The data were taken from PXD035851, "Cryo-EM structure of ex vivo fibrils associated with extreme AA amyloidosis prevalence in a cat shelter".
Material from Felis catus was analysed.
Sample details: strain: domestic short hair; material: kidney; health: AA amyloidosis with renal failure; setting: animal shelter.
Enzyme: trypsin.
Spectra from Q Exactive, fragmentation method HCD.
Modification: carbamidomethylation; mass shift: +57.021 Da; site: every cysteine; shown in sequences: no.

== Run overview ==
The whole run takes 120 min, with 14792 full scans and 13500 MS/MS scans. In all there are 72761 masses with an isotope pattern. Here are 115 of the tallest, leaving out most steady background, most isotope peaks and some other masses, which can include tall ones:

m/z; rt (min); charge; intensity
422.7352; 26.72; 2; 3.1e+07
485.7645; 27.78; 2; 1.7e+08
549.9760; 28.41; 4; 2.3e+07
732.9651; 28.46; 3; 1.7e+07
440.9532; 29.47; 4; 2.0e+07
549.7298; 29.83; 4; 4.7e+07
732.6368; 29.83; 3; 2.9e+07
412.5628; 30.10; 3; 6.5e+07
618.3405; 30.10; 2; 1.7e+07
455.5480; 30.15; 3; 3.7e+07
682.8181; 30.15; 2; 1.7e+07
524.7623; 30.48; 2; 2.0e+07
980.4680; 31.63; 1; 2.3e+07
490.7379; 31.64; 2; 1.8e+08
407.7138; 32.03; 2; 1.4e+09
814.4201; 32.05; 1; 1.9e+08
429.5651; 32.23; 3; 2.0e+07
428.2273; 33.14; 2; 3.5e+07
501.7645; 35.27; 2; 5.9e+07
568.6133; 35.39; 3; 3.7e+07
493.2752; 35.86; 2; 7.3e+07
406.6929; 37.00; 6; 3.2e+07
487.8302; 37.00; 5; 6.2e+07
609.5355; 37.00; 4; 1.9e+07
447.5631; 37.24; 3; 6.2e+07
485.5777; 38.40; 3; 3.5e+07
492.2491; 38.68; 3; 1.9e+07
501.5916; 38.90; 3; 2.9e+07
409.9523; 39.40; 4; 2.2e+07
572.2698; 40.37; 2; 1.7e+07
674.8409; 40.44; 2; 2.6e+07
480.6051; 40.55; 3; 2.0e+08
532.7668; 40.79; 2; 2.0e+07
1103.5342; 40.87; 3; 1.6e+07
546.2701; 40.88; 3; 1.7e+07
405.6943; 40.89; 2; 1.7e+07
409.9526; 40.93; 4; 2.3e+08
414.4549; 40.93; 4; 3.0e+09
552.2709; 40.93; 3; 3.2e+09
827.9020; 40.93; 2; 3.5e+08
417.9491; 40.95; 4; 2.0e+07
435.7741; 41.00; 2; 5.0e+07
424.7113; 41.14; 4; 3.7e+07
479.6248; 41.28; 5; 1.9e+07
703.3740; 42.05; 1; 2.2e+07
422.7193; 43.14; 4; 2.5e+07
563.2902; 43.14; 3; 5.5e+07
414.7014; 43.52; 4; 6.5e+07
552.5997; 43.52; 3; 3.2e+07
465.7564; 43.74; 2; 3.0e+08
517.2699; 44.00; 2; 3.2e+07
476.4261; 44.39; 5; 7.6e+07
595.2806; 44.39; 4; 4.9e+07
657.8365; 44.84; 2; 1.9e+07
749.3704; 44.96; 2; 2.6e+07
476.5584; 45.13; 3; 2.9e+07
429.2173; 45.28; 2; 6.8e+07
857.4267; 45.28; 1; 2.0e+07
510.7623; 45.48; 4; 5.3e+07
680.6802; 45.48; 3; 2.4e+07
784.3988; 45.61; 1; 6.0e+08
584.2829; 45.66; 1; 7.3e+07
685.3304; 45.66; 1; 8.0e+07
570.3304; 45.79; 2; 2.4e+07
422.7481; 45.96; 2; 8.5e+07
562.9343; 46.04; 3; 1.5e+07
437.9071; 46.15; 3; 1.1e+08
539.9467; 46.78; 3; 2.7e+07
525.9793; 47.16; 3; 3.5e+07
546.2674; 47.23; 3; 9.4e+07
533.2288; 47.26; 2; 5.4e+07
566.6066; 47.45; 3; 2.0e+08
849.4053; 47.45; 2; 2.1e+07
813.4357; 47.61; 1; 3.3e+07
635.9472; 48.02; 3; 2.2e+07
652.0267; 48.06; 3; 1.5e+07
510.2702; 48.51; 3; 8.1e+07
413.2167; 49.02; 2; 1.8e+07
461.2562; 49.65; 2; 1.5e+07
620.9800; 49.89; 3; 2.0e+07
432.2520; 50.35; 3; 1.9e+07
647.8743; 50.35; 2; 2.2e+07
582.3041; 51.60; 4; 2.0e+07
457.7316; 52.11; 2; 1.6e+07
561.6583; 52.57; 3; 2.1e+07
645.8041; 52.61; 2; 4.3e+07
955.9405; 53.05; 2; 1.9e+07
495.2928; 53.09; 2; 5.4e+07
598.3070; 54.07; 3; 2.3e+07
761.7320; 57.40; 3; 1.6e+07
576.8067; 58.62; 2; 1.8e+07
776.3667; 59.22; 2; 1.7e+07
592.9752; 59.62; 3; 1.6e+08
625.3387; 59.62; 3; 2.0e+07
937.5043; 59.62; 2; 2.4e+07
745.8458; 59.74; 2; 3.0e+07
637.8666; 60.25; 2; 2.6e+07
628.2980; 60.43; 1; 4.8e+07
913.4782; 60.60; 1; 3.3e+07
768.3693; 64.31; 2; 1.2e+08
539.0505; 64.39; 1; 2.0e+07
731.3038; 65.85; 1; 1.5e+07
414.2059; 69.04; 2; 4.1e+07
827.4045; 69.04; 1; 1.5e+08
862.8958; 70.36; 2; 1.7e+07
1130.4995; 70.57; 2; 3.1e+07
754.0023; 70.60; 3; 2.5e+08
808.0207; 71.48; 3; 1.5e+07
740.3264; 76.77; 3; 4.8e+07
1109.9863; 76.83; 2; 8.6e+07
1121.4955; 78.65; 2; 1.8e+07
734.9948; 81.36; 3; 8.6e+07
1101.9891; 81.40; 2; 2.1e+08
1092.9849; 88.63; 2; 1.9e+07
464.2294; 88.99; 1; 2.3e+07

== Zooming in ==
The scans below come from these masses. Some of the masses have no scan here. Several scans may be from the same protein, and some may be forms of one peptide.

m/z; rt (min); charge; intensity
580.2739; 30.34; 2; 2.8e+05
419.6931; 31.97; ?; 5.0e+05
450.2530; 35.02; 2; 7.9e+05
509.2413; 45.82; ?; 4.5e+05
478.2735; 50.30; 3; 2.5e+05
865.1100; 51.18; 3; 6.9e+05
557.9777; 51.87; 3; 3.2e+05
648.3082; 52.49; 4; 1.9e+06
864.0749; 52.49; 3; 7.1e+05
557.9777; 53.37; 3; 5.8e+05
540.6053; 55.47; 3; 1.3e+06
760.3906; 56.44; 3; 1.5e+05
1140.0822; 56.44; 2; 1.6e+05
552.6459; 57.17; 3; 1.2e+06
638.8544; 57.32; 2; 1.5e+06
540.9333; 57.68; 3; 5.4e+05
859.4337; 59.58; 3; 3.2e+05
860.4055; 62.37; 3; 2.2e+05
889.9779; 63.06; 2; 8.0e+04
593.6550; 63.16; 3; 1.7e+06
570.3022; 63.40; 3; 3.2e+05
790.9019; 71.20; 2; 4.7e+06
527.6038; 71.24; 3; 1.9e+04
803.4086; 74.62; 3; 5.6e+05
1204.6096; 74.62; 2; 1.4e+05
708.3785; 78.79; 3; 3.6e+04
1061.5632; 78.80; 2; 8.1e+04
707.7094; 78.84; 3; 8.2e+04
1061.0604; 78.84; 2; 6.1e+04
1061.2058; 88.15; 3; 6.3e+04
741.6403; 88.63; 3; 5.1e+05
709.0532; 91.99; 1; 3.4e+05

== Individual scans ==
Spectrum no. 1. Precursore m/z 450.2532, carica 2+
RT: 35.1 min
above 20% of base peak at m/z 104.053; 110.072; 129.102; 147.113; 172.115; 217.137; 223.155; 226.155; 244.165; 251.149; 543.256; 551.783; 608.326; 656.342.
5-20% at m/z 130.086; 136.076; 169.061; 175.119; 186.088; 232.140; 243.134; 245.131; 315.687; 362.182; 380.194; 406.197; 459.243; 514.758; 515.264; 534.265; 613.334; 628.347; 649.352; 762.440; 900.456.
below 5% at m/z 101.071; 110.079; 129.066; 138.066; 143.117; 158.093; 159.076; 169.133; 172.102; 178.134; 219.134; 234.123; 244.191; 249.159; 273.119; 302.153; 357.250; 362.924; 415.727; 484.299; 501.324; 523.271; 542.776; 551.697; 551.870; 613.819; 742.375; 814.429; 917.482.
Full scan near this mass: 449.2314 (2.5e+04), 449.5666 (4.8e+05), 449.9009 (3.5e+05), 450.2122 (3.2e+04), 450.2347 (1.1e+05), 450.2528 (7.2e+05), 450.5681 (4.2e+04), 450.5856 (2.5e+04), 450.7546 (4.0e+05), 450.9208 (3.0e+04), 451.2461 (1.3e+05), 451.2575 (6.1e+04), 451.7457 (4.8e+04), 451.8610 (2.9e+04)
First choice: HLEYLPK (99%)
Protein: Acyl-coenzyme A oxidase (ACOX3, A0ABI7Z2U2)
Fragment assignments:
* 110.072 = imm. H
* 129.102 = y(1)-H2O
* 130.086 = y(1)-NH3
* 136.076 = imm. Y
* 147.113 = y(1)
* 223.155 = a(2)
* 226.155 = y(2)-H2O
* 243.134 = internal LE
* 244.165 = y(2)
* 251.149 = b(2)
* 357.250 = y(3)
* 362.182 = b(3)-H2O
* 380.194 = b(3)
* 406.197 = internal LEY
* 515.264 = a(4)
* 543.256 = b(4)
* 628.347 = a(5)
* 649.352 = y(5)
* 656.342 = b(5)
* 762.440 = y(6)

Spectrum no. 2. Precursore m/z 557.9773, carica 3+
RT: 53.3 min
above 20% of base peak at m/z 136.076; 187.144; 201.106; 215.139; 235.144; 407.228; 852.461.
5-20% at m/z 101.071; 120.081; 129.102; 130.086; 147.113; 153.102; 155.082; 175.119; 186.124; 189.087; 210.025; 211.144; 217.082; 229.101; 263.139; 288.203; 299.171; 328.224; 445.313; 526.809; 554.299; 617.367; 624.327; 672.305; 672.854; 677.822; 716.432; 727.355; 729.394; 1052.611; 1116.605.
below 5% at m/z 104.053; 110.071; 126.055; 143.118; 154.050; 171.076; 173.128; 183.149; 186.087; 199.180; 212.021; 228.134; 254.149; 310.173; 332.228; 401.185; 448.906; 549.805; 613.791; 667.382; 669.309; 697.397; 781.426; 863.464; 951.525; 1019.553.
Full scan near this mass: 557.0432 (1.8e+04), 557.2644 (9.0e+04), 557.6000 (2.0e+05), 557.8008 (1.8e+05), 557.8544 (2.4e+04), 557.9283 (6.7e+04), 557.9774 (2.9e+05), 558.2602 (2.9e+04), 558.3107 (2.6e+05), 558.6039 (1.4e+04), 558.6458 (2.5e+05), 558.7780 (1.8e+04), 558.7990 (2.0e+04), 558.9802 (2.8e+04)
First choice: TLLPMPGVM(+15.99)VGDIGKK (99%)
Protein: Acyl-coenzyme A oxidase (ACOX3, A0ABI7Z2U2)
Fragment assignments:
* 104.053 = imm. M
* 129.102 = y(1)-H2O
* 130.086 = y(1)-NH3
* 147.113 = y(1)
* 187.144 = a(2)
* 215.139 = b(2)
* 254.149 = internal PGV
* 328.224 = b(3)
* 332.228 = y(3)
* 401.185 = internal PGVM(+15.99)
* 445.313 = y(4)
* 448.906 = y(13)^3
* 549.805 = y(11)-H2O^2
* 617.367 = y(6)
* 624.327 = y(12)^2
* 672.854 = y(13)^2
* 697.397 = y(14)-CH4SO^2
* 716.432 = y(7)
* 729.394 = y(14)^2
* 863.464 = y(8)
* 1019.553 = y(10)
* 1052.611 = y(11)-CH4SO
* 1116.605 = y(11)

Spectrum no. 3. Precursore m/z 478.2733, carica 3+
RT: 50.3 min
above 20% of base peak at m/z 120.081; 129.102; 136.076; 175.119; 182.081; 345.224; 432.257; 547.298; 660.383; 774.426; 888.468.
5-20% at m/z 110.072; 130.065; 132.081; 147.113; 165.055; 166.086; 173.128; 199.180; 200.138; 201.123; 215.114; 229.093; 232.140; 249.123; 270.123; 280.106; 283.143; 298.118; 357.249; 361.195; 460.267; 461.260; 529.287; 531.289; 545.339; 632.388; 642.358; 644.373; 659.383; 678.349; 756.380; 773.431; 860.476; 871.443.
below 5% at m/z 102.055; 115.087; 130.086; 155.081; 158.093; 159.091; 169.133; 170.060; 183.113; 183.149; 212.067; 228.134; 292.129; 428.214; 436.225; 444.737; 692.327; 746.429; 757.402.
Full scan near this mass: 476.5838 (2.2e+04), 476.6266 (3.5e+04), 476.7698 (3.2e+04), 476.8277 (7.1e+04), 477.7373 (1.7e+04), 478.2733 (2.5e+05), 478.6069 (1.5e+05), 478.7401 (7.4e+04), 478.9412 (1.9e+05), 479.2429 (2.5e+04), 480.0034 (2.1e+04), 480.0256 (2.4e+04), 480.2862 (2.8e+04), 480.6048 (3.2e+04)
First choice: RFGVSLNNLSIGR (99%)
Protein: Acyl-coenzyme A oxidase (ACOX3, A0ABI7Z2U2)
Fragment assignments:
* 120.081 = imm. F
* 158.093 = y(1)-NH3
* 173.128 = internal SL-CO
* 175.119 = y(1)
* 183.113 = internal SL-H2O
* 200.138 = internal LN-CO
* 201.123 = internal SL
* 215.114 = y(2)-NH3
* 228.134 = internal LN
* 229.093 = internal NN
* 232.140 = y(2)
* 345.224 = y(3)
* 361.195 = b(3)
* 432.257 = y(4)
* 436.225 = b(8)-NH3^2
* 444.737 = b(8)^2
* 460.267 = b(4)
* 529.287 = b(5)-H2O
* 545.339 = y(5)
* 547.298 = b(5)
* 632.388 = a(6)
* 642.358 = y(6)-NH3
* 659.383 = y(6)
* 660.383 = b(6)
* 746.429 = a(7)
* 757.402 = b(7)-NH3
* 773.431 = y(7)
* 774.426 = b(7)
* 860.476 = a(8)
* 871.443 = b(8)-NH3
* 888.468 = b(8)

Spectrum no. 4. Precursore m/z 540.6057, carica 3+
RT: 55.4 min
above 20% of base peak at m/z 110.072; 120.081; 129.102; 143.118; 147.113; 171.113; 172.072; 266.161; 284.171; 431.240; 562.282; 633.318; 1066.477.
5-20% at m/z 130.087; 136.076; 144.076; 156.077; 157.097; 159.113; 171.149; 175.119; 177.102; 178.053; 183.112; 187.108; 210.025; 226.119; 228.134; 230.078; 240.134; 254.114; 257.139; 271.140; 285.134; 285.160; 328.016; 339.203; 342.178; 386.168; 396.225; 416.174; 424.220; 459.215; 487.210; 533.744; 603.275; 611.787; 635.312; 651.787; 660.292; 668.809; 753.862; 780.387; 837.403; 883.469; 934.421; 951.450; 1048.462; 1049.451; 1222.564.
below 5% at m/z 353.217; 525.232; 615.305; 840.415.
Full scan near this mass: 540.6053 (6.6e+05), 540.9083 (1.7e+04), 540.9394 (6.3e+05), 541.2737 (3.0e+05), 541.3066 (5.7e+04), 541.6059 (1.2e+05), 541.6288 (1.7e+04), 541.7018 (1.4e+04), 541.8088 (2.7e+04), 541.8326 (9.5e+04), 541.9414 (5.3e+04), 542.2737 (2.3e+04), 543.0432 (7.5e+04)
First choice: LGLNGVDNGFAMFHK (99%)
Protein: Acyl-coenzyme A oxidase (ACOX3, A0ABI7Z2U2)
Fragment assignments:
* 110.072 = imm. H
* 120.081 = imm. F
* 129.102 = y(1)-H2O
* 130.087 = y(1)-NH3
* 143.118 = a(2)
* 144.076 = internal NG-CO
* 147.113 = y(1)
* 157.097 = internal GV
* 171.113 = b(2)
* 172.072 = internal NG
* 228.134 = internal LN
* 230.078 = internal DN
* 257.139 = internal FH-CO
* 266.161 = y(2)-H2O
* 271.140 = internal NGV
* 284.171 = y(2)
* 285.134 = internal FH
* 342.178 = internal GLNG
* 386.168 = internal NGVD
* 416.174 = internal MFH
* 431.240 = y(3)
* 487.210 = internal AMFH
* 525.232 = y(9)-NH3^2
* 533.744 = y(9)^2
* 562.282 = y(4)
* 603.275 = y(11)-NH3^2
* 611.787 = y(11)^2
* 633.318 = y(5)
* 660.292 = y(12)-NH3^2
* 668.809 = y(12)^2
* 753.862 = y(14)^2
* 780.387 = y(6)
* 837.403 = y(7)
* 840.415 = b(9)
* 934.421 = y(8)-NH3
* 951.450 = y(8)
* 1048.462 = y(9)-H2O
* 1049.451 = y(9)-NH3
* 1066.477 = y(9)
* 1222.564 = y(11)

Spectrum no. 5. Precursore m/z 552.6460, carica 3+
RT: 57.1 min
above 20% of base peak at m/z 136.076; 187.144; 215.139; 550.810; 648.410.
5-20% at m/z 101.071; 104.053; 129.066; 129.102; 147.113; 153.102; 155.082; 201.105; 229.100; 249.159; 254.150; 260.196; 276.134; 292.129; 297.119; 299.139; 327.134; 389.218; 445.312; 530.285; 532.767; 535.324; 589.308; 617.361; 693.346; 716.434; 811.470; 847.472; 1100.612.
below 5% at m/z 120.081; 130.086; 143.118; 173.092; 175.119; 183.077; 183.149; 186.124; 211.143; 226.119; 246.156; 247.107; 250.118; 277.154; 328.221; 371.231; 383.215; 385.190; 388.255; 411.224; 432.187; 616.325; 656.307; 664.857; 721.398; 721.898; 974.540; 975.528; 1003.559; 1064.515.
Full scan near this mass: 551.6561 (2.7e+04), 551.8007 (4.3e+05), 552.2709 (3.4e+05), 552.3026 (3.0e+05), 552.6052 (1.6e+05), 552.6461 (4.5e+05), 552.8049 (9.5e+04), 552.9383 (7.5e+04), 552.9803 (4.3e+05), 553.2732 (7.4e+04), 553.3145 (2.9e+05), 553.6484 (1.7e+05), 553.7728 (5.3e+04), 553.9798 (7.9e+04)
Against scan 2, the neutral mass is about 15.99 Da lighter. Recurring here: scan 2's b(2), b(3), y(1), y(4), y(6) and y(7). Moved by the same mass, divided by the ion's charge: scan 2's y(8) to 847.472, y(10) to 1003.559, y(11) to 1100.612, y(12)^2 to 616.325, y(13)^2 to 664.857.
First choice: TLLPMPGVMVGDIGKK (99%)
Protein: Acyl-coenzyme A oxidase (ACOX3, A0ABI7Z2U2)
Fragment assignments:
* 104.053 = imm. M
* 129.102 = y(1)-H2O
* 130.086 = y(1)-NH3
* 147.113 = y(1)
* 187.144 = a(2)
* 215.139 = b(2)
* 254.150 = internal PGV
* 328.221 = b(3)
* 385.190 = internal MPGV
* 445.312 = y(4)
* 550.810 = y(11)^2
* 616.325 = y(12)^2
* 617.361 = y(6)
* 664.857 = y(13)^2
* 716.434 = y(7)
* 721.398 = y(14)^2
* 721.898 = y(14)^2 isotope
* 847.472 = y(8)
* 1003.559 = y(10)
* 1100.612 = y(11)

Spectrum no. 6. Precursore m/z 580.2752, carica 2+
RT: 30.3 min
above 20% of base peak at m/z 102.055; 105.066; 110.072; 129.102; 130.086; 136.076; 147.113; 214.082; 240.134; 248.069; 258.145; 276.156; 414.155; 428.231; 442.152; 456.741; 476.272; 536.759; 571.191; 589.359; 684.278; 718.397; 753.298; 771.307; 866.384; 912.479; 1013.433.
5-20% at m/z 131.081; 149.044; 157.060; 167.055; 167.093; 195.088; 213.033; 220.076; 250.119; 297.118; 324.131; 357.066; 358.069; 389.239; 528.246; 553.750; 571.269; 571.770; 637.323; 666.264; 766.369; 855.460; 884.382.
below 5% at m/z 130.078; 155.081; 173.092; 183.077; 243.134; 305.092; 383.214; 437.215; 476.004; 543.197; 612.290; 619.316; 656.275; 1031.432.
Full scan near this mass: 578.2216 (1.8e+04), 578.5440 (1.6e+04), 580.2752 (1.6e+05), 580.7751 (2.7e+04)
First choice: SCGHELSLEK (99%)
Protein: Acyl-coenzyme A oxidase (ACOX3, A0ABI7Z2U2)
Fragment assignments:
* 102.055 = imm. E
* 110.072 = imm. H
* 129.102 = y(1)-H2O
* 130.086 = y(1)-NH3
* 147.113 = y(1)
* 167.093 = internal GH-CO
* 195.088 = internal GH
* 220.076 = a(2)
* 243.134 = internal EL
* 248.069 = b(2)
* 258.145 = y(2)-H2O
* 276.156 = y(2)
* 305.092 = b(3)
* 324.131 = internal GHE
* 389.239 = y(3)
* 414.155 = a(4)
* 428.231 = y(7)^2
* 437.215 = internal GHEL
* 442.152 = b(4)
* 456.741 = y(8)^2
* 476.272 = y(4)
* 528.246 = y(9)-NH3^2
* 536.759 = y(9)^2
* 543.197 = a(5)
* 571.191 = b(5)
* 571.269 = precursor-H2O^2
* 571.770 = precursor-H2O^2 isotope
* 589.359 = y(5)
* 666.264 = b(6)-H2O
* 684.278 = b(6)
* 718.397 = y(6)
* 753.298 = b(7)-H2O
* 771.307 = b(7)
* 855.460 = y(7)
* 866.384 = b(8)-H2O
* 884.382 = b(8)
* 912.479 = y(8)
* 1013.433 = b(9)

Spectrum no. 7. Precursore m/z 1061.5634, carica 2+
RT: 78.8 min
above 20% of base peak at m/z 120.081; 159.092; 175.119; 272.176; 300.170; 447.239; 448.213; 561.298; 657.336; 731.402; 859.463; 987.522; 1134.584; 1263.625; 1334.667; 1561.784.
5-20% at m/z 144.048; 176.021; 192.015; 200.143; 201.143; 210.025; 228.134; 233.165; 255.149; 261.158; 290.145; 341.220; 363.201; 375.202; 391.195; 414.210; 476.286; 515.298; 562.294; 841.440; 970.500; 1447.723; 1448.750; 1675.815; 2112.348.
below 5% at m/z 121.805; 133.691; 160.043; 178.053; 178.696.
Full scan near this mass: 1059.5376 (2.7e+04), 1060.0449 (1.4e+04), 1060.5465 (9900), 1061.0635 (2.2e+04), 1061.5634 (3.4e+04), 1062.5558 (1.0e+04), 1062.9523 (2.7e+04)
First choice: WLFLNLAEFQQGLIGTDR picked at isotope +1 (99%)
Protein: Acyl-coenzyme A oxidase (ACOX3, A0ABI7Z2U2)
Fragment assignments:
* 120.081 = imm. F
* 159.092 = imm. W
* 175.119 = y(1)
* 228.134 = internal LN
* 233.165 = internal LF-CO
* 261.158 = internal LF
* 272.176 = a(2)
* 290.145 = y(2)
* 300.170 = b(2)
* 341.220 = internal LNL
* 375.202 = internal FLN
* 391.195 = y(3)
* 447.239 = b(3)
* 448.213 = y(4)
* 561.298 = y(5)
* 657.336 = b(5)-NH3
* 731.402 = y(7)
* 841.440 = y(8)-H2O
* 859.463 = y(8)
* 970.500 = b(8)-NH3
* 987.522 = b(8)
* 1134.584 = b(9)
* 1263.625 = y(11)
* 1334.667 = y(12)
* 1447.723 = b(12)
* 1561.784 = y(14)

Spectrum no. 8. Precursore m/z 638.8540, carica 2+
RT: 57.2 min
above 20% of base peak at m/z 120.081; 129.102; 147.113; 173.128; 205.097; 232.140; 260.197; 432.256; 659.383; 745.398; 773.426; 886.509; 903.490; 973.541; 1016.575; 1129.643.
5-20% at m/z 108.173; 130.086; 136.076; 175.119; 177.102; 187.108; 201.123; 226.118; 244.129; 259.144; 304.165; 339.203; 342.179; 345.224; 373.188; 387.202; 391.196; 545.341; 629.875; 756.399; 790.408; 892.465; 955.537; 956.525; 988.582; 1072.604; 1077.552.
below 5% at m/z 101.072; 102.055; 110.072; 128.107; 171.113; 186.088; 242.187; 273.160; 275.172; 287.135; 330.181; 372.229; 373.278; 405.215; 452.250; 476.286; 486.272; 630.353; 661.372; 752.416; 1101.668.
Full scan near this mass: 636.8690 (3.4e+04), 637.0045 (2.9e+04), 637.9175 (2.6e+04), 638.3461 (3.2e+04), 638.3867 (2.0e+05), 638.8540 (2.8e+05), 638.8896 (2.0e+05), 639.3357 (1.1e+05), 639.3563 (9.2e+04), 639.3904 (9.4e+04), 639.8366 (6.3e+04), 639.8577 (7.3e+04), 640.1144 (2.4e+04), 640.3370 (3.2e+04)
Relative to scan 3, the neutral mass is about 156.10 Da lighter. Shared peaks include scan 3's y(1), y(2), y(3), y(4), y(5), y(6) and y(7). Moved by the same mass: that scan's b(3) to 205.097 (b(2) here), b(4) to 304.165 (b(3) here), b(5) to 391.196 (b(4) here).
First choice: FGVSLNNLSIGR (99%)
Protein: Acyl-coenzyme A oxidase (ACOX3, A0ABI7Z2U2)
Fragment assignments:
* 120.081 = imm. F
* 171.113 = internal IG
* 173.128 = internal SL-CO
* 175.119 = y(1)
* 177.102 = a(2)
* 187.108 = internal VS
* 201.123 = internal SL
* 205.097 = b(2)
* 226.118 = internal GVS-H2O
* 232.140 = y(2)
* 244.129 = internal GVS
* 304.165 = b(3)
* 342.179 = internal LNN
* 345.224 = y(3)
* 373.188 = b(4)-H2O
* 391.196 = b(4)
* 432.256 = y(4)
* 486.272 = b(5)-H2O
* 545.341 = y(5)
* 659.383 = y(6)
* 756.399 = y(7)-NH3
* 773.426 = y(7)
* 886.509 = y(8)
* 955.537 = y(9)-H2O
* 973.541 = y(9)
* 1072.604 = y(10)
Looks chimeric with: RLEVYELLLK, charge 2, m/z 638.39; its peaks: y(1) 147.113, y(2) 260.197, y(3) 373.278, b(6) 790.408, b(7) 903.490, b(8) 1016.575

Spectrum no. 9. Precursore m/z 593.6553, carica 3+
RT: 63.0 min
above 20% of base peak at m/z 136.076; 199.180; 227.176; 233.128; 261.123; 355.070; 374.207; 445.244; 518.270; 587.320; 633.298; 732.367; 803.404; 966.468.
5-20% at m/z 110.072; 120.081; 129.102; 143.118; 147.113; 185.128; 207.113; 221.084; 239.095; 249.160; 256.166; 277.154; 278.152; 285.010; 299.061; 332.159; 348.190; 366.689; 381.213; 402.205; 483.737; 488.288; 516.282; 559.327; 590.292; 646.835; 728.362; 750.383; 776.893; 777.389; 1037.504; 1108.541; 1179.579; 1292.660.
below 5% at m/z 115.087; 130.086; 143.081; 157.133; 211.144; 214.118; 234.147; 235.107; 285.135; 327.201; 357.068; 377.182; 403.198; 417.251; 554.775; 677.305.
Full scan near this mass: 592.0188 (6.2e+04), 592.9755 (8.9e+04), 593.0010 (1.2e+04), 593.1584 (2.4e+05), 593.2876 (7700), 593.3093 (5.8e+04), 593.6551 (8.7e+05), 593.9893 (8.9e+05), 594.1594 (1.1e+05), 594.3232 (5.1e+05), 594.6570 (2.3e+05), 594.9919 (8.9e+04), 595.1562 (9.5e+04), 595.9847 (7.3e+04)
First choice: LLPYLAAAYAVDHFSK (99%)
Protein: Acyl-coenzyme A oxidase (ACOX3, A0ABI7Z2U2)
Fragment assignments:
* 110.072 = imm. H
* 115.087 = internal AA-CO
* 120.081 = imm. F
* 129.102 = y(1)-H2O
* 130.086 = y(1)-NH3
* 136.076 = imm. Y
* 143.081 = internal AA
* 147.113 = y(1)
* 157.133 = internal LA-CO
* 185.128 = internal LA
* 199.180 = a(2)
* 207.113 = internal AY-CO
* 211.144 = internal LP
* 214.118 = internal AAA
* 227.176 = b(2)
* 233.128 = internal PY-CO
* 234.147 = y(2)
* 235.107 = internal AY
* 249.160 = internal YL-CO
* 256.166 = internal LAA
* 261.123 = internal PY
* 277.154 = internal YL
* 285.135 = internal HF
* 327.201 = internal LAAA
* 348.190 = internal YLA
* 366.689 = y(6)^2
* 374.207 = internal LPY
* 377.182 = internal AAAY
* 381.213 = y(3)
* 402.205 = y(7)^2
* 445.244 = internal PYLA
* 483.737 = y(8)^2
* 516.282 = internal PYLAA
* 518.270 = y(4)
* 554.775 = y(10)^2
* 587.320 = internal PYLAAA
* 590.292 = y(11)^2
* 633.298 = y(5)
* 646.835 = y(12)^2
* 728.362 = y(13)^2
* 732.367 = y(6)
* 776.893 = y(14)^2
* 777.389 = y(14)^2 isotope
* 803.404 = y(7)
* 966.468 = y(8)
* 1037.504 = y(9)
* 1108.541 = y(10)
* 1179.579 = y(11)
* 1292.660 = y(12)

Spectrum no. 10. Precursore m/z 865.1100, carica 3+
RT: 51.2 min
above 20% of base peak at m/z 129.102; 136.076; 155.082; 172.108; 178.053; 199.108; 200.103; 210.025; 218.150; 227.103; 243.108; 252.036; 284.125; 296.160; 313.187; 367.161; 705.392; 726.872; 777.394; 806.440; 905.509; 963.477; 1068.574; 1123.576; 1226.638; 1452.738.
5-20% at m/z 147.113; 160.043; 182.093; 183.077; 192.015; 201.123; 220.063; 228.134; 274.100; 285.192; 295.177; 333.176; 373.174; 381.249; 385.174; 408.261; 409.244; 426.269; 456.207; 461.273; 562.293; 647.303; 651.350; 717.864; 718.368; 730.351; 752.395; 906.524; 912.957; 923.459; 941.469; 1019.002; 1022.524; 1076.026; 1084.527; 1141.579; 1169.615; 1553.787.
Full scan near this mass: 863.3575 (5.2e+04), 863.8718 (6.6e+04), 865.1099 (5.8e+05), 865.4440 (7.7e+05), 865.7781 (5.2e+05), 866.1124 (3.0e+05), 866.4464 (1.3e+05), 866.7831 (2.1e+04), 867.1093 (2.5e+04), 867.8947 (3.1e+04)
First choice: QALLNQTGDVTPEGTYVTPFKDAK (99%)
Protein: Acyl-coenzyme A oxidase (ACOX3, A0ABI7Z2U2)
Fragment assignments:
* 129.102 = y(1)-H2O
* 136.076 = imm. Y
* 147.113 = y(1)
* 172.108 = a(2)
* 182.093 = b(2)-H2O
* 183.077 = b(2)-NH3
* 199.108 = internal TP
* 200.103 = b(2)
* 201.123 = y(2)-NH3
* 218.150 = y(2)
* 227.103 = internal PE
* 228.134 = internal LN
* 243.108 = internal NQ
* 284.125 = internal PEG
* 285.192 = a(3)
* 295.177 = b(3)-H2O
* 296.160 = b(3)-NH3
* 313.187 = b(3)
* 333.176 = y(3)
* 373.174 = internal TGDV
* 385.174 = internal TPEG
* 408.261 = b(4)-H2O
* 409.244 = b(4)-NH3
* 426.269 = b(4)
* 461.273 = y(4)
* 647.303 = internal PEGTYV
* 651.350 = b(6)-NH3
* 705.392 = y(6)
* 717.864 = y(13)-H2O^2
* 718.368 = y(13)-H2O^2 isotope
* 726.872 = y(13)^2
* 752.395 = b(7)-NH3
* 777.394 = y(14)^2
* 806.440 = y(7)
* 905.509 = y(8)
* 912.957 = y(17)^2
* 923.459 = b(9)-H2O
* 941.469 = b(9)
* 963.477 = y(18)^2
* 1019.002 = y(19)-NH3^2
* 1022.524 = b(10)-H2O
* 1068.574 = y(9)
* 1084.527 = y(20)^2
* 1123.576 = b(11)-H2O
* 1141.579 = b(11)
* 1169.615 = y(10)
* 1226.638 = y(11)
* 1452.738 = y(13)
* 1553.787 = y(14)

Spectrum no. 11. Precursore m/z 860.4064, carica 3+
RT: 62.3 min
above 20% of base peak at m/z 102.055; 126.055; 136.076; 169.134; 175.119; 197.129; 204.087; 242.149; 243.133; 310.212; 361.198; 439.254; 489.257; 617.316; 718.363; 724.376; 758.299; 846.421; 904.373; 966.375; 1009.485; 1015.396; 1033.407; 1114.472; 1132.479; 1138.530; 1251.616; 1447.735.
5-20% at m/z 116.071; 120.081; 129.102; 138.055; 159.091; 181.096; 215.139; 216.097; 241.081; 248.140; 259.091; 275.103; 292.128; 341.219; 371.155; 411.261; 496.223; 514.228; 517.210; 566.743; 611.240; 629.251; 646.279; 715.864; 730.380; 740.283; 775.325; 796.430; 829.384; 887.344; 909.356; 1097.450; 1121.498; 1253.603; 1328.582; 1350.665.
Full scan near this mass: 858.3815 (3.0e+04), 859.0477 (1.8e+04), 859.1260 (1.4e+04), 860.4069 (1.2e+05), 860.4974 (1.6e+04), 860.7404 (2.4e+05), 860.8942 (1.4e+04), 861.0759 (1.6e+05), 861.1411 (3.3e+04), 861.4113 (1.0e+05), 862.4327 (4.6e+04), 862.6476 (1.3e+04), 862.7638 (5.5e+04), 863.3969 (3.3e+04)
First choice: QFGPTDEEEVPVLEYQTQQWR (99%)
Protein: Acyl-coenzyme A oxidase (ACOX3, A0ABI7Z2U2)
Fragment assignments:
* 102.055 = imm. E
* 120.081 = imm. F
* 136.076 = imm. Y
* 159.091 = imm. W
* 169.134 = internal VP-CO
* 175.119 = y(1)
* 197.129 = internal VP
* 215.139 = internal LE-CO
* 241.081 = internal EE-H2O
* 243.133 = internal LE
* 248.140 = a(2)
* 259.091 = internal EE
* 292.128 = internal YQ
* 310.212 = internal PVL
* 361.198 = y(2)
* 371.155 = internal GPTD
* 439.254 = internal PVLE
* 489.257 = y(3)
* 514.228 = b(5)-NH3
* 617.316 = y(4)
* 629.251 = b(6)-NH3
* 646.279 = b(6)
* 715.864 = y(11)-NH3^2
* 718.363 = y(5)
* 724.376 = y(11)^2
* 730.380 = internal PVLEYQ
* 758.299 = b(7)-NH3
* 775.325 = b(7)
* 846.421 = y(6)
* 887.344 = b(8)-NH3
* 904.373 = b(8)
* 1009.485 = y(7)
* 1015.396 = b(9)-H2O
* 1033.407 = b(9)
* 1114.472 = b(10)-H2O
* 1121.498 = y(8)-NH3
* 1132.479 = b(10)
* 1138.530 = y(8)
* 1251.616 = y(9)
* 1447.735 = y(11)

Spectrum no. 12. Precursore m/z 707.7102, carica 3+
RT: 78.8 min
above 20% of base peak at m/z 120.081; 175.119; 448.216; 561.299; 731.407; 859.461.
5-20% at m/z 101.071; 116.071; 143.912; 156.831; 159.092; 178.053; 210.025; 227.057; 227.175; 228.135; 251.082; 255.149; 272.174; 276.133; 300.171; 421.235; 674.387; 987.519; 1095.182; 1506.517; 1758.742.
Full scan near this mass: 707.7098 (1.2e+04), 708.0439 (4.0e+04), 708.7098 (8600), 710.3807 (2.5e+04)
First choice: WLFLNLAEFQQGLIGTDR (90%)
Protein: Acyl-coenzyme A oxidase (ACOX3, A0ABI7Z2U2)
Fragment assignments:
* 101.071 = imm. Q
* 120.081 = imm. F
* 159.092 = imm. W
* 175.119 = y(1)
* 227.175 = internal LI
* 228.135 = internal LN
* 272.174 = a(2)
* 276.133 = internal FQ
* 300.171 = b(2)
* 421.235 = y(8)-H2O^2
* 448.216 = y(4)
* 561.299 = y(5)
* 674.387 = y(6)
* 731.407 = y(7)
* 859.461 = y(8)
* 987.519 = b(8)

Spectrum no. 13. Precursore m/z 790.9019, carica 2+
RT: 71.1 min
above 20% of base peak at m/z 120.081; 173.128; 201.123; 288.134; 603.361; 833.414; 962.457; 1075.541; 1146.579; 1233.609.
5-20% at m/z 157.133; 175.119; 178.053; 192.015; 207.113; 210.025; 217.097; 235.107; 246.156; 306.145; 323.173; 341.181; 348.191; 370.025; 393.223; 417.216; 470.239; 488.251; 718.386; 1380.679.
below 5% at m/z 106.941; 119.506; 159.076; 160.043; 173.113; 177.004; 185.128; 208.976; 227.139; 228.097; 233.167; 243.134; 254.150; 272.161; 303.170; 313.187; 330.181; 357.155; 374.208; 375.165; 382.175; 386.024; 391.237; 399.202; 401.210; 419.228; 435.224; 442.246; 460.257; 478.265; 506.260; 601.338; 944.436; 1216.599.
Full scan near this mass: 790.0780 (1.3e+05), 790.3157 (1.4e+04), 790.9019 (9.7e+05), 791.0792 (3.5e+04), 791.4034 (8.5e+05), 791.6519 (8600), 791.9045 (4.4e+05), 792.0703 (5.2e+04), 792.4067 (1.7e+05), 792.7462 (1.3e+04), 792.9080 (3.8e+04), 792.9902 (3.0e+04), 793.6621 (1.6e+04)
First choice: SIFSALEDDPLFAR (99%)
Protein: Acyl-coenzyme A oxidase (ACOX3, A0ABI7Z2U2)
Fragment assignments:
* 120.081 = imm. F
* 157.133 = internal AL-CO
* 159.076 = internal SA
* 173.128 = a(2)
* 175.119 = y(1)
* 185.128 = internal AL
* 201.123 = b(2)
* 207.113 = internal FS-CO
* 217.097 = internal FS-H2O
* 235.107 = internal FS
* 243.134 = internal LE
* 246.156 = y(2)
* 254.150 = internal SAL-H2O
* 272.161 = internal SAL
* 288.134 = internal FSA-H2O
* 306.145 = internal FSA
* 330.181 = b(3)-H2O
* 348.191 = b(3)
* 393.223 = y(3)
* 419.228 = internal IFSA
* 435.224 = b(4)
* 478.265 = a(5)
* 488.251 = b(5)-H2O
* 506.260 = b(5)
* 601.338 = b(6)-H2O
* 603.361 = y(5)
* 718.386 = y(6)
* 833.414 = y(7)
* 962.457 = y(8)
* 1075.541 = y(9)
* 1146.579 = y(10)
* 1233.609 = y(11)
* 1380.679 = y(12)

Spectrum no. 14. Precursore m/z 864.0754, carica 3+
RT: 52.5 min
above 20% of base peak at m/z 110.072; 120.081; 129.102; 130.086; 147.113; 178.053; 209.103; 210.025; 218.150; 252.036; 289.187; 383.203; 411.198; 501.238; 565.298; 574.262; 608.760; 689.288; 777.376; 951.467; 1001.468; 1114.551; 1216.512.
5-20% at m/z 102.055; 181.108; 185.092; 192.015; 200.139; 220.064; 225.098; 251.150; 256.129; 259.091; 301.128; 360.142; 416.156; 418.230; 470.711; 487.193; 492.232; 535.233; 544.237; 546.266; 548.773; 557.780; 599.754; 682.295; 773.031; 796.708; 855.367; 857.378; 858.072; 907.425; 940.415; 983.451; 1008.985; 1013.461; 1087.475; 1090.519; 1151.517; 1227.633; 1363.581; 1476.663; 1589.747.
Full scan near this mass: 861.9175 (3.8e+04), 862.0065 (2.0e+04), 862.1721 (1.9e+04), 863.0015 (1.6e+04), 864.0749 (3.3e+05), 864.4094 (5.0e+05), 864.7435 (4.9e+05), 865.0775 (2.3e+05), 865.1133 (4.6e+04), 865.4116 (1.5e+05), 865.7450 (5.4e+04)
First choice: TTAHYDPATEEFILHSPDFEAAK (99%)
Protein: Acyl-coenzyme A oxidase (ACOX3, A0ABI7Z2U2)
Fragment assignments:
* 102.055 = imm. E
* 110.072 = imm. H
* 120.081 = imm. F
* 129.102 = y(1)-H2O
* 130.086 = y(1)-NH3
* 147.113 = y(1)
* 181.108 = internal AH-CO
* 185.092 = b(2)-H2O
* 200.139 = y(2)-H2O
* 209.103 = internal AH
* 218.150 = y(2)
* 225.098 = internal HS
* 251.150 = internal LH
* 256.129 = b(3)-H2O
* 259.091 = internal EE
* 289.187 = y(3)
* 301.128 = internal HY
* 360.142 = internal TEE
* 383.203 = a(4)
* 411.198 = b(4)
* 416.156 = internal HYD
* 418.230 = y(4)
* 470.711 = b(9)-H2O^2
* 487.193 = internal AHYD
* 492.232 = y(9)-H2O^2
* 501.238 = y(9)^2
* 535.233 = b(10)-H2O^2
* 544.237 = b(10)^2
* 546.266 = a(5)
* 548.773 = y(10)-H2O^2
* 557.780 = y(10)^2
* 565.298 = y(5)
* 574.262 = b(5)
* 599.754 = b(11)-H2O^2
* 608.760 = b(11)^2
* 682.295 = b(12)^2
* 689.288 = b(6)
* 773.031 = y(20)^3
* 777.376 = y(7)
* 796.708 = y(21)^3
* 857.378 = b(8)
* 858.072 = precursor-H2O^3
* 907.425 = b(16)^2
* 940.415 = b(9)-H2O
* 951.467 = y(17)^2
* 983.451 = y(9)-H2O
* 1001.468 = y(9)
* 1008.985 = y(18)^2
* 1013.461 = b(18)^2
* 1087.475 = b(10)
* 1090.519 = y(19)^2
* 1114.551 = y(10)
* 1151.517 = b(20)^2
* 1216.512 = b(11)
* 1227.633 = y(11)
* 1363.581 = b(12)
* 1476.663 = b(13)
* 1589.747 = b(14)

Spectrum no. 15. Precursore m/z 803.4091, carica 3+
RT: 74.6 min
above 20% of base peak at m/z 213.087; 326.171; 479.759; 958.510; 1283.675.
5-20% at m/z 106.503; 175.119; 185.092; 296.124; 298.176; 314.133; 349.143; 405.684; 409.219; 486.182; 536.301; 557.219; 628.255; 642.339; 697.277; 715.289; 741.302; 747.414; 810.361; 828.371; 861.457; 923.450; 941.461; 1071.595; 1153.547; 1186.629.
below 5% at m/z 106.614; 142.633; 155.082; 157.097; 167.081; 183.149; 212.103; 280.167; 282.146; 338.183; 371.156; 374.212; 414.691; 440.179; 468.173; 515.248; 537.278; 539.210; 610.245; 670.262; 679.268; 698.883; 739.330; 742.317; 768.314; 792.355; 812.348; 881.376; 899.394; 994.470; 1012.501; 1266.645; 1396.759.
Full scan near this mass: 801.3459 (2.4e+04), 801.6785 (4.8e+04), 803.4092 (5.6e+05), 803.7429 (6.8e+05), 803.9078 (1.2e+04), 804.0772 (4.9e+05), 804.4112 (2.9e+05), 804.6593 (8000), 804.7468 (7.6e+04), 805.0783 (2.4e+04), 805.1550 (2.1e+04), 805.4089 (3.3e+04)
First choice: (+42.01)-AAPSEGDAASLLPDLPGGPLQAYR (99%)
Protein: Acyl-coenzyme A oxidase (ACOX3, A0ABI7Z2U2)
Fragment assignments:
* 155.082 = internal PG
* 157.097 = a(2)
* 167.081 = b(2)-H2O
* 175.119 = y(1)
* 185.092 = b(2)
* 212.103 = internal PGG
* 213.087 = internal PD
* 282.146 = b(3)
* 296.124 = internal PSE-H2O
* 314.133 = internal PSE
* 326.171 = internal LPD
* 338.183 = y(2)
* 371.156 = internal PSEG
* 374.212 = y(6)^2
* 409.219 = y(3)
* 479.759 = y(9)^2
* 486.182 = internal PSEGD
* 536.301 = y(10)^2
* 537.278 = y(4)
* 557.219 = internal PSEGDA
* 642.339 = y(12)^2
* 670.262 = b(7)
* 698.883 = y(13)^2
* 741.302 = b(8)
* 747.414 = y(6)
* 812.348 = b(9)
* 861.457 = y(8)
* 958.510 = y(9)
* 1071.595 = y(10)
* 1186.629 = y(11)
* 1266.645 = y(12)-NH3
* 1283.675 = y(12)
* 1396.759 = y(13)

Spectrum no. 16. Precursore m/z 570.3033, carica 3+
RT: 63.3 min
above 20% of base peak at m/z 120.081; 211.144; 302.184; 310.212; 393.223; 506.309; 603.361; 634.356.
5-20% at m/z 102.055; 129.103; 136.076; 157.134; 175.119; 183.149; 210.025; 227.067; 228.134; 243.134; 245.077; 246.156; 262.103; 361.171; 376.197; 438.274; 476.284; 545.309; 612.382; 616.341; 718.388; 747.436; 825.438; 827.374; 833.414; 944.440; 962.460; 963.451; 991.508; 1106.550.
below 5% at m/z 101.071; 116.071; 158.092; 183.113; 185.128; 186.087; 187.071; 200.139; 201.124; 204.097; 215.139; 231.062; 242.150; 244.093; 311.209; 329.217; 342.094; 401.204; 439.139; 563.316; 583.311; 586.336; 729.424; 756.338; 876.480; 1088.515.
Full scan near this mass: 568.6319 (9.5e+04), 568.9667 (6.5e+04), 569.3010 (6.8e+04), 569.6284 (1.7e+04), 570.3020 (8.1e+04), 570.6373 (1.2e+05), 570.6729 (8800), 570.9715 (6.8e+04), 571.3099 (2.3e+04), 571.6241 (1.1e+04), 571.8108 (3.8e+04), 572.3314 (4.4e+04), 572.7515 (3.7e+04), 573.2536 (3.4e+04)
Relative to scan 13, the neutral mass is about 128.10 Da heavier. Recurring here: scan 13's y(1), y(2), y(3), y(5), y(6), y(7) and y(8). Moved by the same mass: scan 13's b(2) to 329.217 (b(3) here), b(3) to 476.284 (b(4) here), b(4) to 563.316 (b(5) here), b(5) to 634.356 (b(6) here).
First choice: KSIFSALEDDPLFAR (99%)
Protein: Acyl-coenzyme A oxidase (ACOX3, A0ABI7Z2U2)
Fragment assignments:
* 102.055 = imm. E
* 120.081 = imm. F
* 157.134 = internal AL-CO
* 158.092 = y(1)-NH3
* 175.119 = y(1)
* 183.113 = internal SI-H2O
* 183.149 = internal PL-CO
* 185.128 = internal AL
* 201.124 = internal SI
* 211.144 = internal PL
* 215.139 = internal LE-CO
* 227.067 = internal ED-H2O
* 231.062 = internal DD
* 243.134 = internal LE
* 245.077 = internal ED
* 246.156 = y(2)
* 302.184 = y(5)^2
* 311.209 = b(3)-H2O
* 329.217 = b(3)
* 376.197 = y(3)-NH3
* 393.223 = y(3)
* 401.204 = internal SALE
* 476.284 = b(4)
* 506.309 = y(4)
* 545.309 = b(5)-H2O
* 563.316 = b(5)
* 586.336 = y(5)-NH3
* 603.361 = y(5)
* 616.341 = b(6)-H2O
* 634.356 = b(6)
* 718.388 = y(6)
* 729.424 = b(7)-H2O
* 747.436 = b(7)
* 833.414 = y(7)
* 876.480 = b(8)
* 944.440 = y(8)-H2O
* 962.460 = y(8)
* 991.508 = b(9)
* 1088.515 = b(10)-H2O

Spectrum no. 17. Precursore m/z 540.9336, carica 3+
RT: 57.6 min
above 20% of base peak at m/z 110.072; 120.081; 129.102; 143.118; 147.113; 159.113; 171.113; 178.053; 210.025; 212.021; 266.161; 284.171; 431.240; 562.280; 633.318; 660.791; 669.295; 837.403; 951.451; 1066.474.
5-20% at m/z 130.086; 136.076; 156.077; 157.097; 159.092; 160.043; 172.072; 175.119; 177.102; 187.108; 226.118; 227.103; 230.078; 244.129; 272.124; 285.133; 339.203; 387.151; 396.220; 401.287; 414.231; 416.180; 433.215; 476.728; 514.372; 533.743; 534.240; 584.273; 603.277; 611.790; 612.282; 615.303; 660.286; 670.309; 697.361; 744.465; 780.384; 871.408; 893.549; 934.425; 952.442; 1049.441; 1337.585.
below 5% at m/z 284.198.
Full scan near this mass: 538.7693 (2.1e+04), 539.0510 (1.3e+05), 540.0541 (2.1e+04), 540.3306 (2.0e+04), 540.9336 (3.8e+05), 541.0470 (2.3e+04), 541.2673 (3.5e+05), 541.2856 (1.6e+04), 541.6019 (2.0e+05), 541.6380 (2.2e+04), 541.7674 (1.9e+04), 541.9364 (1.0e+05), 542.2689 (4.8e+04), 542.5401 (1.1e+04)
Relative to scan 4, this peptide measures about 0.98 Da heavier. The peaks in common include that scan's y(4), y(5), y(6), y(7), y(8), y(9), y(9)^2 and y(11)^2. Moved by the same mass, divided by the ion's charge: scan 4's y(12)^2 to 669.295.
First choice: LGLN(+0.98)GVDNGFAMFHK (95%)
Protein: Acyl-coenzyme A oxidase (ACOX3, A0ABI7Z2U2)
Fragment assignments:
* 110.072 = imm. H
* 120.081 = imm. F
* 129.102 = y(1)-H2O
* 130.086 = y(1)-NH3
* 143.118 = a(2)
* 147.113 = y(1)
* 157.097 = internal GV
* 171.113 = b(2)
* 172.072 = internal NG
* 230.078 = internal DN
* 266.161 = y(2)-H2O
* 272.124 = internal N(+0.98)GV
* 284.171 = y(2)
* 284.198 = b(3)
* 285.133 = internal FH
* 387.151 = internal N(+0.98)GVD
* 431.240 = y(3)
* 533.743 = y(9)^2
* 534.240 = y(9)^2 isotope
* 562.280 = y(4)
* 603.277 = y(11)-NH3^2
* 611.790 = y(11)^2
* 633.318 = y(5)
* 660.791 = y(12)-NH3^2
* 669.295 = y(12)^2
* 780.384 = y(6)
* 837.403 = y(7)
* 934.425 = y(8)-NH3
* 951.451 = y(8)
* 1049.441 = y(9)-NH3
* 1066.474 = y(9)
* 1337.585 = y(12)

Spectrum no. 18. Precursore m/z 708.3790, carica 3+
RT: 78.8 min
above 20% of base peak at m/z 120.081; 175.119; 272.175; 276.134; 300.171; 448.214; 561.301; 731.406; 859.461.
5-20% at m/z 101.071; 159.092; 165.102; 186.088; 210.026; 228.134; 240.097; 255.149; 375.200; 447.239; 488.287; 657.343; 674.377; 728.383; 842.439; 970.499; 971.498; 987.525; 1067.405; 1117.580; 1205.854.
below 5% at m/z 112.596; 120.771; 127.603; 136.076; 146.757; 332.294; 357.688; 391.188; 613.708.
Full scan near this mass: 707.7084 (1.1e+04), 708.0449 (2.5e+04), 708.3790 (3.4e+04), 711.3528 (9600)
First choice: WLFLNLAEFQQGLIGTDR picked at isotope +2 (99%)
Protein: Acyl-coenzyme A oxidase (ACOX3, A0ABI7Z2U2)
Fragment assignments:
* 101.071 = imm. Q
* 120.081 = imm. F
* 159.092 = imm. W
* 175.119 = y(1)
* 186.088 = internal QG
* 228.134 = internal LN
* 272.175 = a(2)
* 276.134 = internal FQ
* 300.171 = b(2)
* 357.688 = y(7)-NH3^2
* 375.200 = internal FLN
* 391.188 = y(3)
* 447.239 = b(3)
* 448.214 = y(4)
* 488.287 = internal LFLN
* 561.301 = y(5)
* 657.343 = b(5)-NH3
* 674.377 = b(5)
* 731.406 = y(7)
* 842.439 = y(8)-NH3
* 859.461 = y(8)
* 970.499 = b(8)-NH3
* 971.498 = b(8)-NH3 isotope
* 987.525 = b(8)
* 1117.580 = b(9)-NH3

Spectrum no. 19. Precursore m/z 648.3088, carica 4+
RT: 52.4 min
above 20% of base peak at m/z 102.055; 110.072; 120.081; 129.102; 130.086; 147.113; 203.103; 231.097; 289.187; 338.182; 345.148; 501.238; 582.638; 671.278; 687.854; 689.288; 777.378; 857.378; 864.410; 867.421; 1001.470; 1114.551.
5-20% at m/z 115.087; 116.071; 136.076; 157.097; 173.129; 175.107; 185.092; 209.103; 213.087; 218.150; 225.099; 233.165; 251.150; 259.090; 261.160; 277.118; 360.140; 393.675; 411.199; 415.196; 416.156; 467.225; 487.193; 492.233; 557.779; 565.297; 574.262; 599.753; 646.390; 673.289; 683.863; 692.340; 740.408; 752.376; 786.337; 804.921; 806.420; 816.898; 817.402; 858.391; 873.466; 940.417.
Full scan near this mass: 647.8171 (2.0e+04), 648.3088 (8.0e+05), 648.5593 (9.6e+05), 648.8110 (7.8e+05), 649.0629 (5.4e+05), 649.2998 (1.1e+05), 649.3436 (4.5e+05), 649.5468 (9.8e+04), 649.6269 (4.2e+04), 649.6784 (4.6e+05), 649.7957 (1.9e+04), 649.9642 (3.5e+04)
The same neutral mass as scan 14, in a different charge state and at about the same time. Shared peaks include scan 14's y(2), y(3), y(5), y(7), y(9), y(9)^2, y(10) and y(10)^2.
First choice: TTAHYDPATEEFILHSPDFEAAK (99%)
Protein: Acyl-coenzyme A oxidase (ACOX3, A0ABI7Z2U2)
Fragment assignments:
* 102.055 = imm. E
* 110.072 = imm. H
* 120.081 = imm. F
* 129.102 = y(1)-H2O
* 130.086 = y(1)-NH3
* 136.076 = imm. Y
* 147.113 = y(1)
* 175.107 = a(2)
* 185.092 = b(2)-H2O
* 203.103 = b(2)
* 209.103 = internal AH
* 213.087 = internal DP
* 218.150 = y(2)
* 225.099 = internal HS
* 231.097 = internal TE
* 233.165 = internal FI-CO
* 251.150 = internal LH
* 259.090 = internal EE
* 261.160 = internal FI
* 277.118 = internal EF
* 289.187 = y(3)
* 338.182 = internal LHS
* 345.148 = b(6)^2
* 360.140 = internal TEE
* 393.675 = b(7)^2
* 411.199 = b(4)
* 416.156 = internal HYD
* 487.193 = internal AHYD
* 492.233 = y(9)-H2O^2
* 501.238 = y(9)^2
* 557.779 = y(10)^2
* 565.297 = y(5)
* 574.262 = b(5)
* 599.753 = b(11)-H2O^2
* 671.278 = b(6)-H2O
* 673.289 = b(12)-H2O^2
* 687.854 = y(12)^2
* 689.288 = b(6)
* 752.376 = y(13)^2
* 777.378 = y(7)
* 786.337 = b(7)
* 816.898 = y(14)^2
* 817.402 = y(14)^2 isotope
* 857.378 = b(8)
* 864.410 = y(8)
* 867.421 = y(15)^2
* 940.417 = b(9)-H2O
* 1001.470 = y(9)
* 1114.551 = y(10)

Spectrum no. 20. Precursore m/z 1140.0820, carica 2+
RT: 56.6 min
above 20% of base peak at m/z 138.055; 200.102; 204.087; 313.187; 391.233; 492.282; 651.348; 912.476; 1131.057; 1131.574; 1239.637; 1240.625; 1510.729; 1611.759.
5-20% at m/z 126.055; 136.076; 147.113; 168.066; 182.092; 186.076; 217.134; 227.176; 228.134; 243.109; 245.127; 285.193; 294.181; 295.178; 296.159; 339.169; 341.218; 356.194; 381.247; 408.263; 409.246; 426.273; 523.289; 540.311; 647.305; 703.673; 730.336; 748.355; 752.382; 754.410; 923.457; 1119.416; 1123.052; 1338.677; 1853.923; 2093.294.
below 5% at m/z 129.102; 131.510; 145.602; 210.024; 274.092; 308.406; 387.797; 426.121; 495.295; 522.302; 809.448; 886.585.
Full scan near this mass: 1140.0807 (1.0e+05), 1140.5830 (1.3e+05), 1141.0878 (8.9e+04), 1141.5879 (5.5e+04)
Relative to scan 10, the neutral mass is about 314.16 Da lighter. The peaks in common include scan 10's b(2), b(3), b(4) and y(1). Moved by the same mass: scan 10's y(6) to 391.233 (y(3) here), y(7) to 492.282 (y(4) here), y(9) to 754.410 (y(6) here), y(11) to 912.476 (y(8) here), y(14) to 1239.637 (y(11) here).
First choice: QALLNQTGDVTPEGTYVTPFK (99%)
Protein: Acyl-coenzyme A oxidase (ACOX3, A0ABI7Z2U2)
Fragment assignments:
* 129.102 = y(1)-H2O
* 136.076 = imm. Y
* 147.113 = y(1)
* 182.092 = b(2)-H2O
* 200.102 = b(2)
* 217.134 = internal PF-CO
* 227.176 = internal LL
* 228.134 = internal LN
* 243.109 = internal NQ
* 245.127 = internal PF
* 285.193 = a(3)
* 294.181 = y(2)
* 295.178 = b(3)-H2O
* 296.159 = b(3)-NH3
* 313.187 = b(3)
* 341.218 = internal LLN
* 356.194 = internal LNQ
* 391.233 = y(3)
* 408.263 = b(4)-H2O
* 409.246 = b(4)-NH3
* 426.273 = b(4)
* 492.282 = y(4)
* 522.302 = b(5)-H2O
* 523.289 = b(5)-NH3
* 540.311 = b(5)
* 647.305 = internal PEGTYV
* 651.348 = b(6)-NH3
* 752.382 = b(7)-NH3
* 754.410 = y(6)
* 912.476 = y(8)
* 923.457 = b(9)-H2O
* 1131.057 = precursor-H2O^2
* 1131.574 = precursor-NH3^2
* 1239.637 = y(11)
* 1338.677 = y(12)
* 1510.729 = y(14)
* 1611.759 = y(15)

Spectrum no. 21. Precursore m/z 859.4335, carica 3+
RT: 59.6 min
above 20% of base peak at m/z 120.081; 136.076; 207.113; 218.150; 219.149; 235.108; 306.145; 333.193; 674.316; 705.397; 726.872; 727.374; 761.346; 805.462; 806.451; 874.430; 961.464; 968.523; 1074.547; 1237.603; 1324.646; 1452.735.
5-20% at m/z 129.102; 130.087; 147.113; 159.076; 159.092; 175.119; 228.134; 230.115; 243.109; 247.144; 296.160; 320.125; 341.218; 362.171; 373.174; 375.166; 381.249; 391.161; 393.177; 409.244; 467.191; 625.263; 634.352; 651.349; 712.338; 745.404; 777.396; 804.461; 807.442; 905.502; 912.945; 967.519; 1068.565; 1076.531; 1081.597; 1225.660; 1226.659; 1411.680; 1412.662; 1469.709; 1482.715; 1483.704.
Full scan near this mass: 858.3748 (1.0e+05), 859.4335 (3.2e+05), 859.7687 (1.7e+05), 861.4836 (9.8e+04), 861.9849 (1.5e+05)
Compared with scan 10, the neutral mass is about 17.03 Da lighter. Shared peaks include scan 10's y(7), y(8), y(9), y(11), y(13), y(13)^2, y(14)^2 and y(17)^2. Moved by the same mass: that scan's b(3) to 296.160, b(4) to 409.244.
First choice: (-17.03)-QALLNQTGDVTPEGTYVTPFKDAK (99%)
Protein: Acyl-coenzyme A oxidase (ACOX3, A0ABI7Z2U2)
Fragment assignments:
* 120.081 = imm. F
* 129.102 = y(1)-H2O
* 130.087 = y(1)-NH3
* 136.076 = imm. Y
* 147.113 = y(1)
* 218.150 = y(2)
* 296.160 = b(3)
* 341.218 = internal LLN
* 373.174 = internal TGDV
* 381.249 = a(4)
* 409.244 = b(4)
* 651.349 = b(6)
* 705.397 = y(6)
* 726.872 = y(13)^2
* 727.374 = y(13)^2 isotope
* 777.396 = y(14)^2
* 806.451 = y(7)
* 905.502 = y(8)
* 912.945 = y(17)^2
* 1068.565 = y(9)
* 1226.659 = y(11)
* 1452.735 = y(13)

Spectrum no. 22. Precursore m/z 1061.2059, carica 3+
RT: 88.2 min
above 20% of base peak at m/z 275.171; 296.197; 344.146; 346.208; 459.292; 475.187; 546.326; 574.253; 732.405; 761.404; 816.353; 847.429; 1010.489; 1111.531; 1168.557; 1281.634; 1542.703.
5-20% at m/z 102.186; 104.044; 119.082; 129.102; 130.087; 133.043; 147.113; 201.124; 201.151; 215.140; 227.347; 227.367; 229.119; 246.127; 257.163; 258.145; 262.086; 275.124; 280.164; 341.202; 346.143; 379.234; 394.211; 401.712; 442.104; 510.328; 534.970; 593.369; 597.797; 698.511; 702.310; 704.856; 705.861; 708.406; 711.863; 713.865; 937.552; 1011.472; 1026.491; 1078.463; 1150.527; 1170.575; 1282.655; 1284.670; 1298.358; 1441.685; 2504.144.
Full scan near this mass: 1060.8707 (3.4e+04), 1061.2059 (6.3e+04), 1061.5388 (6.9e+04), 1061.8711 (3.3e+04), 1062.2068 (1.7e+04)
First choice: VEDMVQNPLSVLTLVTCLGTYDWSLAQK picked at isotope +1 (99%)
Protein: Acyl-coenzyme A oxidase (ACOX3, A0ABI7Z2U2)
Fragment assignments:
* 129.102 = y(1)-H2O
* 130.087 = y(1)-NH3
* 133.043 = imm. C(cam)
* 147.113 = y(1)
* 201.124 = a(2)
* 215.140 = internal LT
* 229.119 = b(2)
* 257.163 = y(2)-H2O
* 258.145 = y(2)-NH3
* 262.086 = internal TC
* 275.171 = y(2)
* 344.146 = b(3)
* 346.143 = internal DMV
* 346.208 = y(3)
* 459.292 = y(4)
* 475.187 = b(4)
* 510.328 = internal PLSVL
* 546.326 = y(5)
* 574.253 = b(5)
* 702.310 = b(6)
* 732.405 = y(6)
* 816.353 = b(7)
* 847.429 = y(7)
* 1010.489 = y(8)
* 1026.491 = b(9)
* 1111.531 = y(9)
* 1168.557 = y(10)
* 1281.634 = y(11)
* 1441.685 = y(12)
* 1542.703 = y(13)

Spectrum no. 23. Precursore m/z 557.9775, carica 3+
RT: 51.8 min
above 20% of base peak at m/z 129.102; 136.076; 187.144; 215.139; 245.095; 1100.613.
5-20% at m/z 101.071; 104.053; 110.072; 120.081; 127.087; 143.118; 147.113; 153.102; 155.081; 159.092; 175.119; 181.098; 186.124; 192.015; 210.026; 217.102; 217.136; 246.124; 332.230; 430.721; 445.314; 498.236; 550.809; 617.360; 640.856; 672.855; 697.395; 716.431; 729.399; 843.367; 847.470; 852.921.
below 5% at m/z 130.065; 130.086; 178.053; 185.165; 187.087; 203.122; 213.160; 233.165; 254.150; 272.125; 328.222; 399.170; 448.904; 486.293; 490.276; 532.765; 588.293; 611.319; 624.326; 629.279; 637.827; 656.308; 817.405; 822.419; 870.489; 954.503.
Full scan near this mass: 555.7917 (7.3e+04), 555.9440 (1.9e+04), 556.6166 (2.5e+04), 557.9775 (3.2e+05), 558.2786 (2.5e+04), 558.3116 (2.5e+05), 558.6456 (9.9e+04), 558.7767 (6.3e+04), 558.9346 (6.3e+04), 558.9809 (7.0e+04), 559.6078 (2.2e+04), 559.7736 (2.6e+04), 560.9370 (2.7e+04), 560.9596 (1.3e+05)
The same precursor as scan 2, but 2 min earlier. A modification may sit on another residue here, which would move the fragments between the two sites. Recurring here: that scan's y(3), y(4), y(6), y(7), y(12)^2, y(13)^2, y(13)^3 and y(14)^2.
First choice: TLLPM(+15.99)PGVMVGDIGKK (99%)
Protein: Acyl-coenzyme A oxidase (ACOX3, A0ABI7Z2U2)
Fragment assignments:
* 104.053 = imm. M
* 127.087 = internal PG-CO
* 129.102 = y(1)-H2O
* 130.086 = y(1)-NH3
* 147.113 = y(1)
* 155.081 = internal PG
* 186.124 = internal GK
* 187.144 = a(2)
* 215.139 = b(2)
* 217.102 = internal PM(+15.99)-CO
* 245.095 = internal PM(+15.99)
* 254.150 = internal PGV
* 272.125 = internal VGD
* 328.222 = b(3)
* 332.230 = y(3)
* 399.170 = internal PM(+15.99)PG
* 445.314 = y(4)
* 448.904 = y(13)^3
* 498.236 = internal PM(+15.99)PGV
* 550.809 = y(11)^2
* 617.360 = y(6)
* 624.326 = y(12)^2
* 629.279 = internal PM(+15.99)PGVM
* 640.856 = y(13)-CH4SO^2
* 672.855 = y(13)^2
* 697.395 = y(14)-CH4SO^2
* 716.431 = y(7)
* 729.399 = y(14)^2
* 847.470 = y(8)
* 1100.613 = y(11)

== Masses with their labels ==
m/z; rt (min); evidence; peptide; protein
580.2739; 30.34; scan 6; SCGHELSLEK; ACOX3
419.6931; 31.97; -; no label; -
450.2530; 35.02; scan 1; HLEYLPK; ACOX3
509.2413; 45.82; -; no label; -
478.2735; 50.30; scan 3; RFGVSLNNLSIGR; ACOX3
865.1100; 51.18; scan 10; QALLNQTGDVTPEGTYVTPFKDAK; ACOX3
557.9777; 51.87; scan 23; TLLPM(+15.99)PGVMVGDIGKK; ACOX3
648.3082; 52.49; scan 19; TTAHYDPATEEFILHSPDFEAAK; ACOX3
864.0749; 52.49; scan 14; TTAHYDPATEEFILHSPDFEAAK; ACOX3
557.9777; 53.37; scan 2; TLLPMPGVM(+15.99)VGDIGKK; ACOX3
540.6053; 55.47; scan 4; LGLNGVDNGFAMFHK; ACOX3
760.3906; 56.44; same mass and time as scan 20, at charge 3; QALLNQTGDVTPEGTYVTPFK; ACOX3
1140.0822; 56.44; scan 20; QALLNQTGDVTPEGTYVTPFK; ACOX3
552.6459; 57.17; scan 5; TLLPMPGVMVGDIGKK; ACOX3
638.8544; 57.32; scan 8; FGVSLNNLSIGR; ACOX3
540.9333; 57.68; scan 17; LGLN(+0.98)GVDNGFAMFHK; ACOX3
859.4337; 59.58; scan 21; (-17.03)-QALLNQTGDVTPEGTYVTPFKDAK; ACOX3
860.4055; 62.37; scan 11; QFGPTDEEEVPVLEYQTQQWR; ACOX3
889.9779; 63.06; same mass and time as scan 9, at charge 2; LLPYLAAAYAVDHFSK; ACOX3
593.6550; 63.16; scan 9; LLPYLAAAYAVDHFSK; ACOX3
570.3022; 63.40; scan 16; KSIFSALEDDPLFAR; ACOX3
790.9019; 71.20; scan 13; SIFSALEDDPLFAR; ACOX3
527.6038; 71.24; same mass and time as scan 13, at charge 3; SIFSALEDDPLFAR; ACOX3
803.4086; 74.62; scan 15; (+42.01)-AAPSEGDAASLLPDLPGGPLQAYR; ACOX3
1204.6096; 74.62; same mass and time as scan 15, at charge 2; (+42.01)-AAPSEGDAASLLPDLPGGPLQAYR; ACOX3
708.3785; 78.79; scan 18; WLFLNLAEFQQGLIGTDR picked at isotope +2; ACOX3
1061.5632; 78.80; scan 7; WLFLNLAEFQQGLIGTDR picked at isotope +1; ACOX3
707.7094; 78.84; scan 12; WLFLNLAEFQQGLIGTDR; ACOX3
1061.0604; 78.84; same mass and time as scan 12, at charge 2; WLFLNLAEFQQGLIGTDR; ACOX3
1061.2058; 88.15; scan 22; VEDMVQNPLSVLTLVTCLGTYDWSLAQK picked at isotope +1; ACOX3
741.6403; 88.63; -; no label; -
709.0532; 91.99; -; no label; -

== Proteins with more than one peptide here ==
- Scans 1, 2, 3, 4, 5, 6, 7, 8, 9, 10, 11, 12, 13, 14, 15, 16, 17, 18, 19, 20, 21, 22 and 23: 16 peptides of Acyl-coenzyme A oxidase (ACOX3, A0ABI7Z2U2). These scans cover residues 2-25, 49-73, 93-120, 140-146, 172-194, 235-265, 271-294, 296-308 and 335-389 of its 700 residues.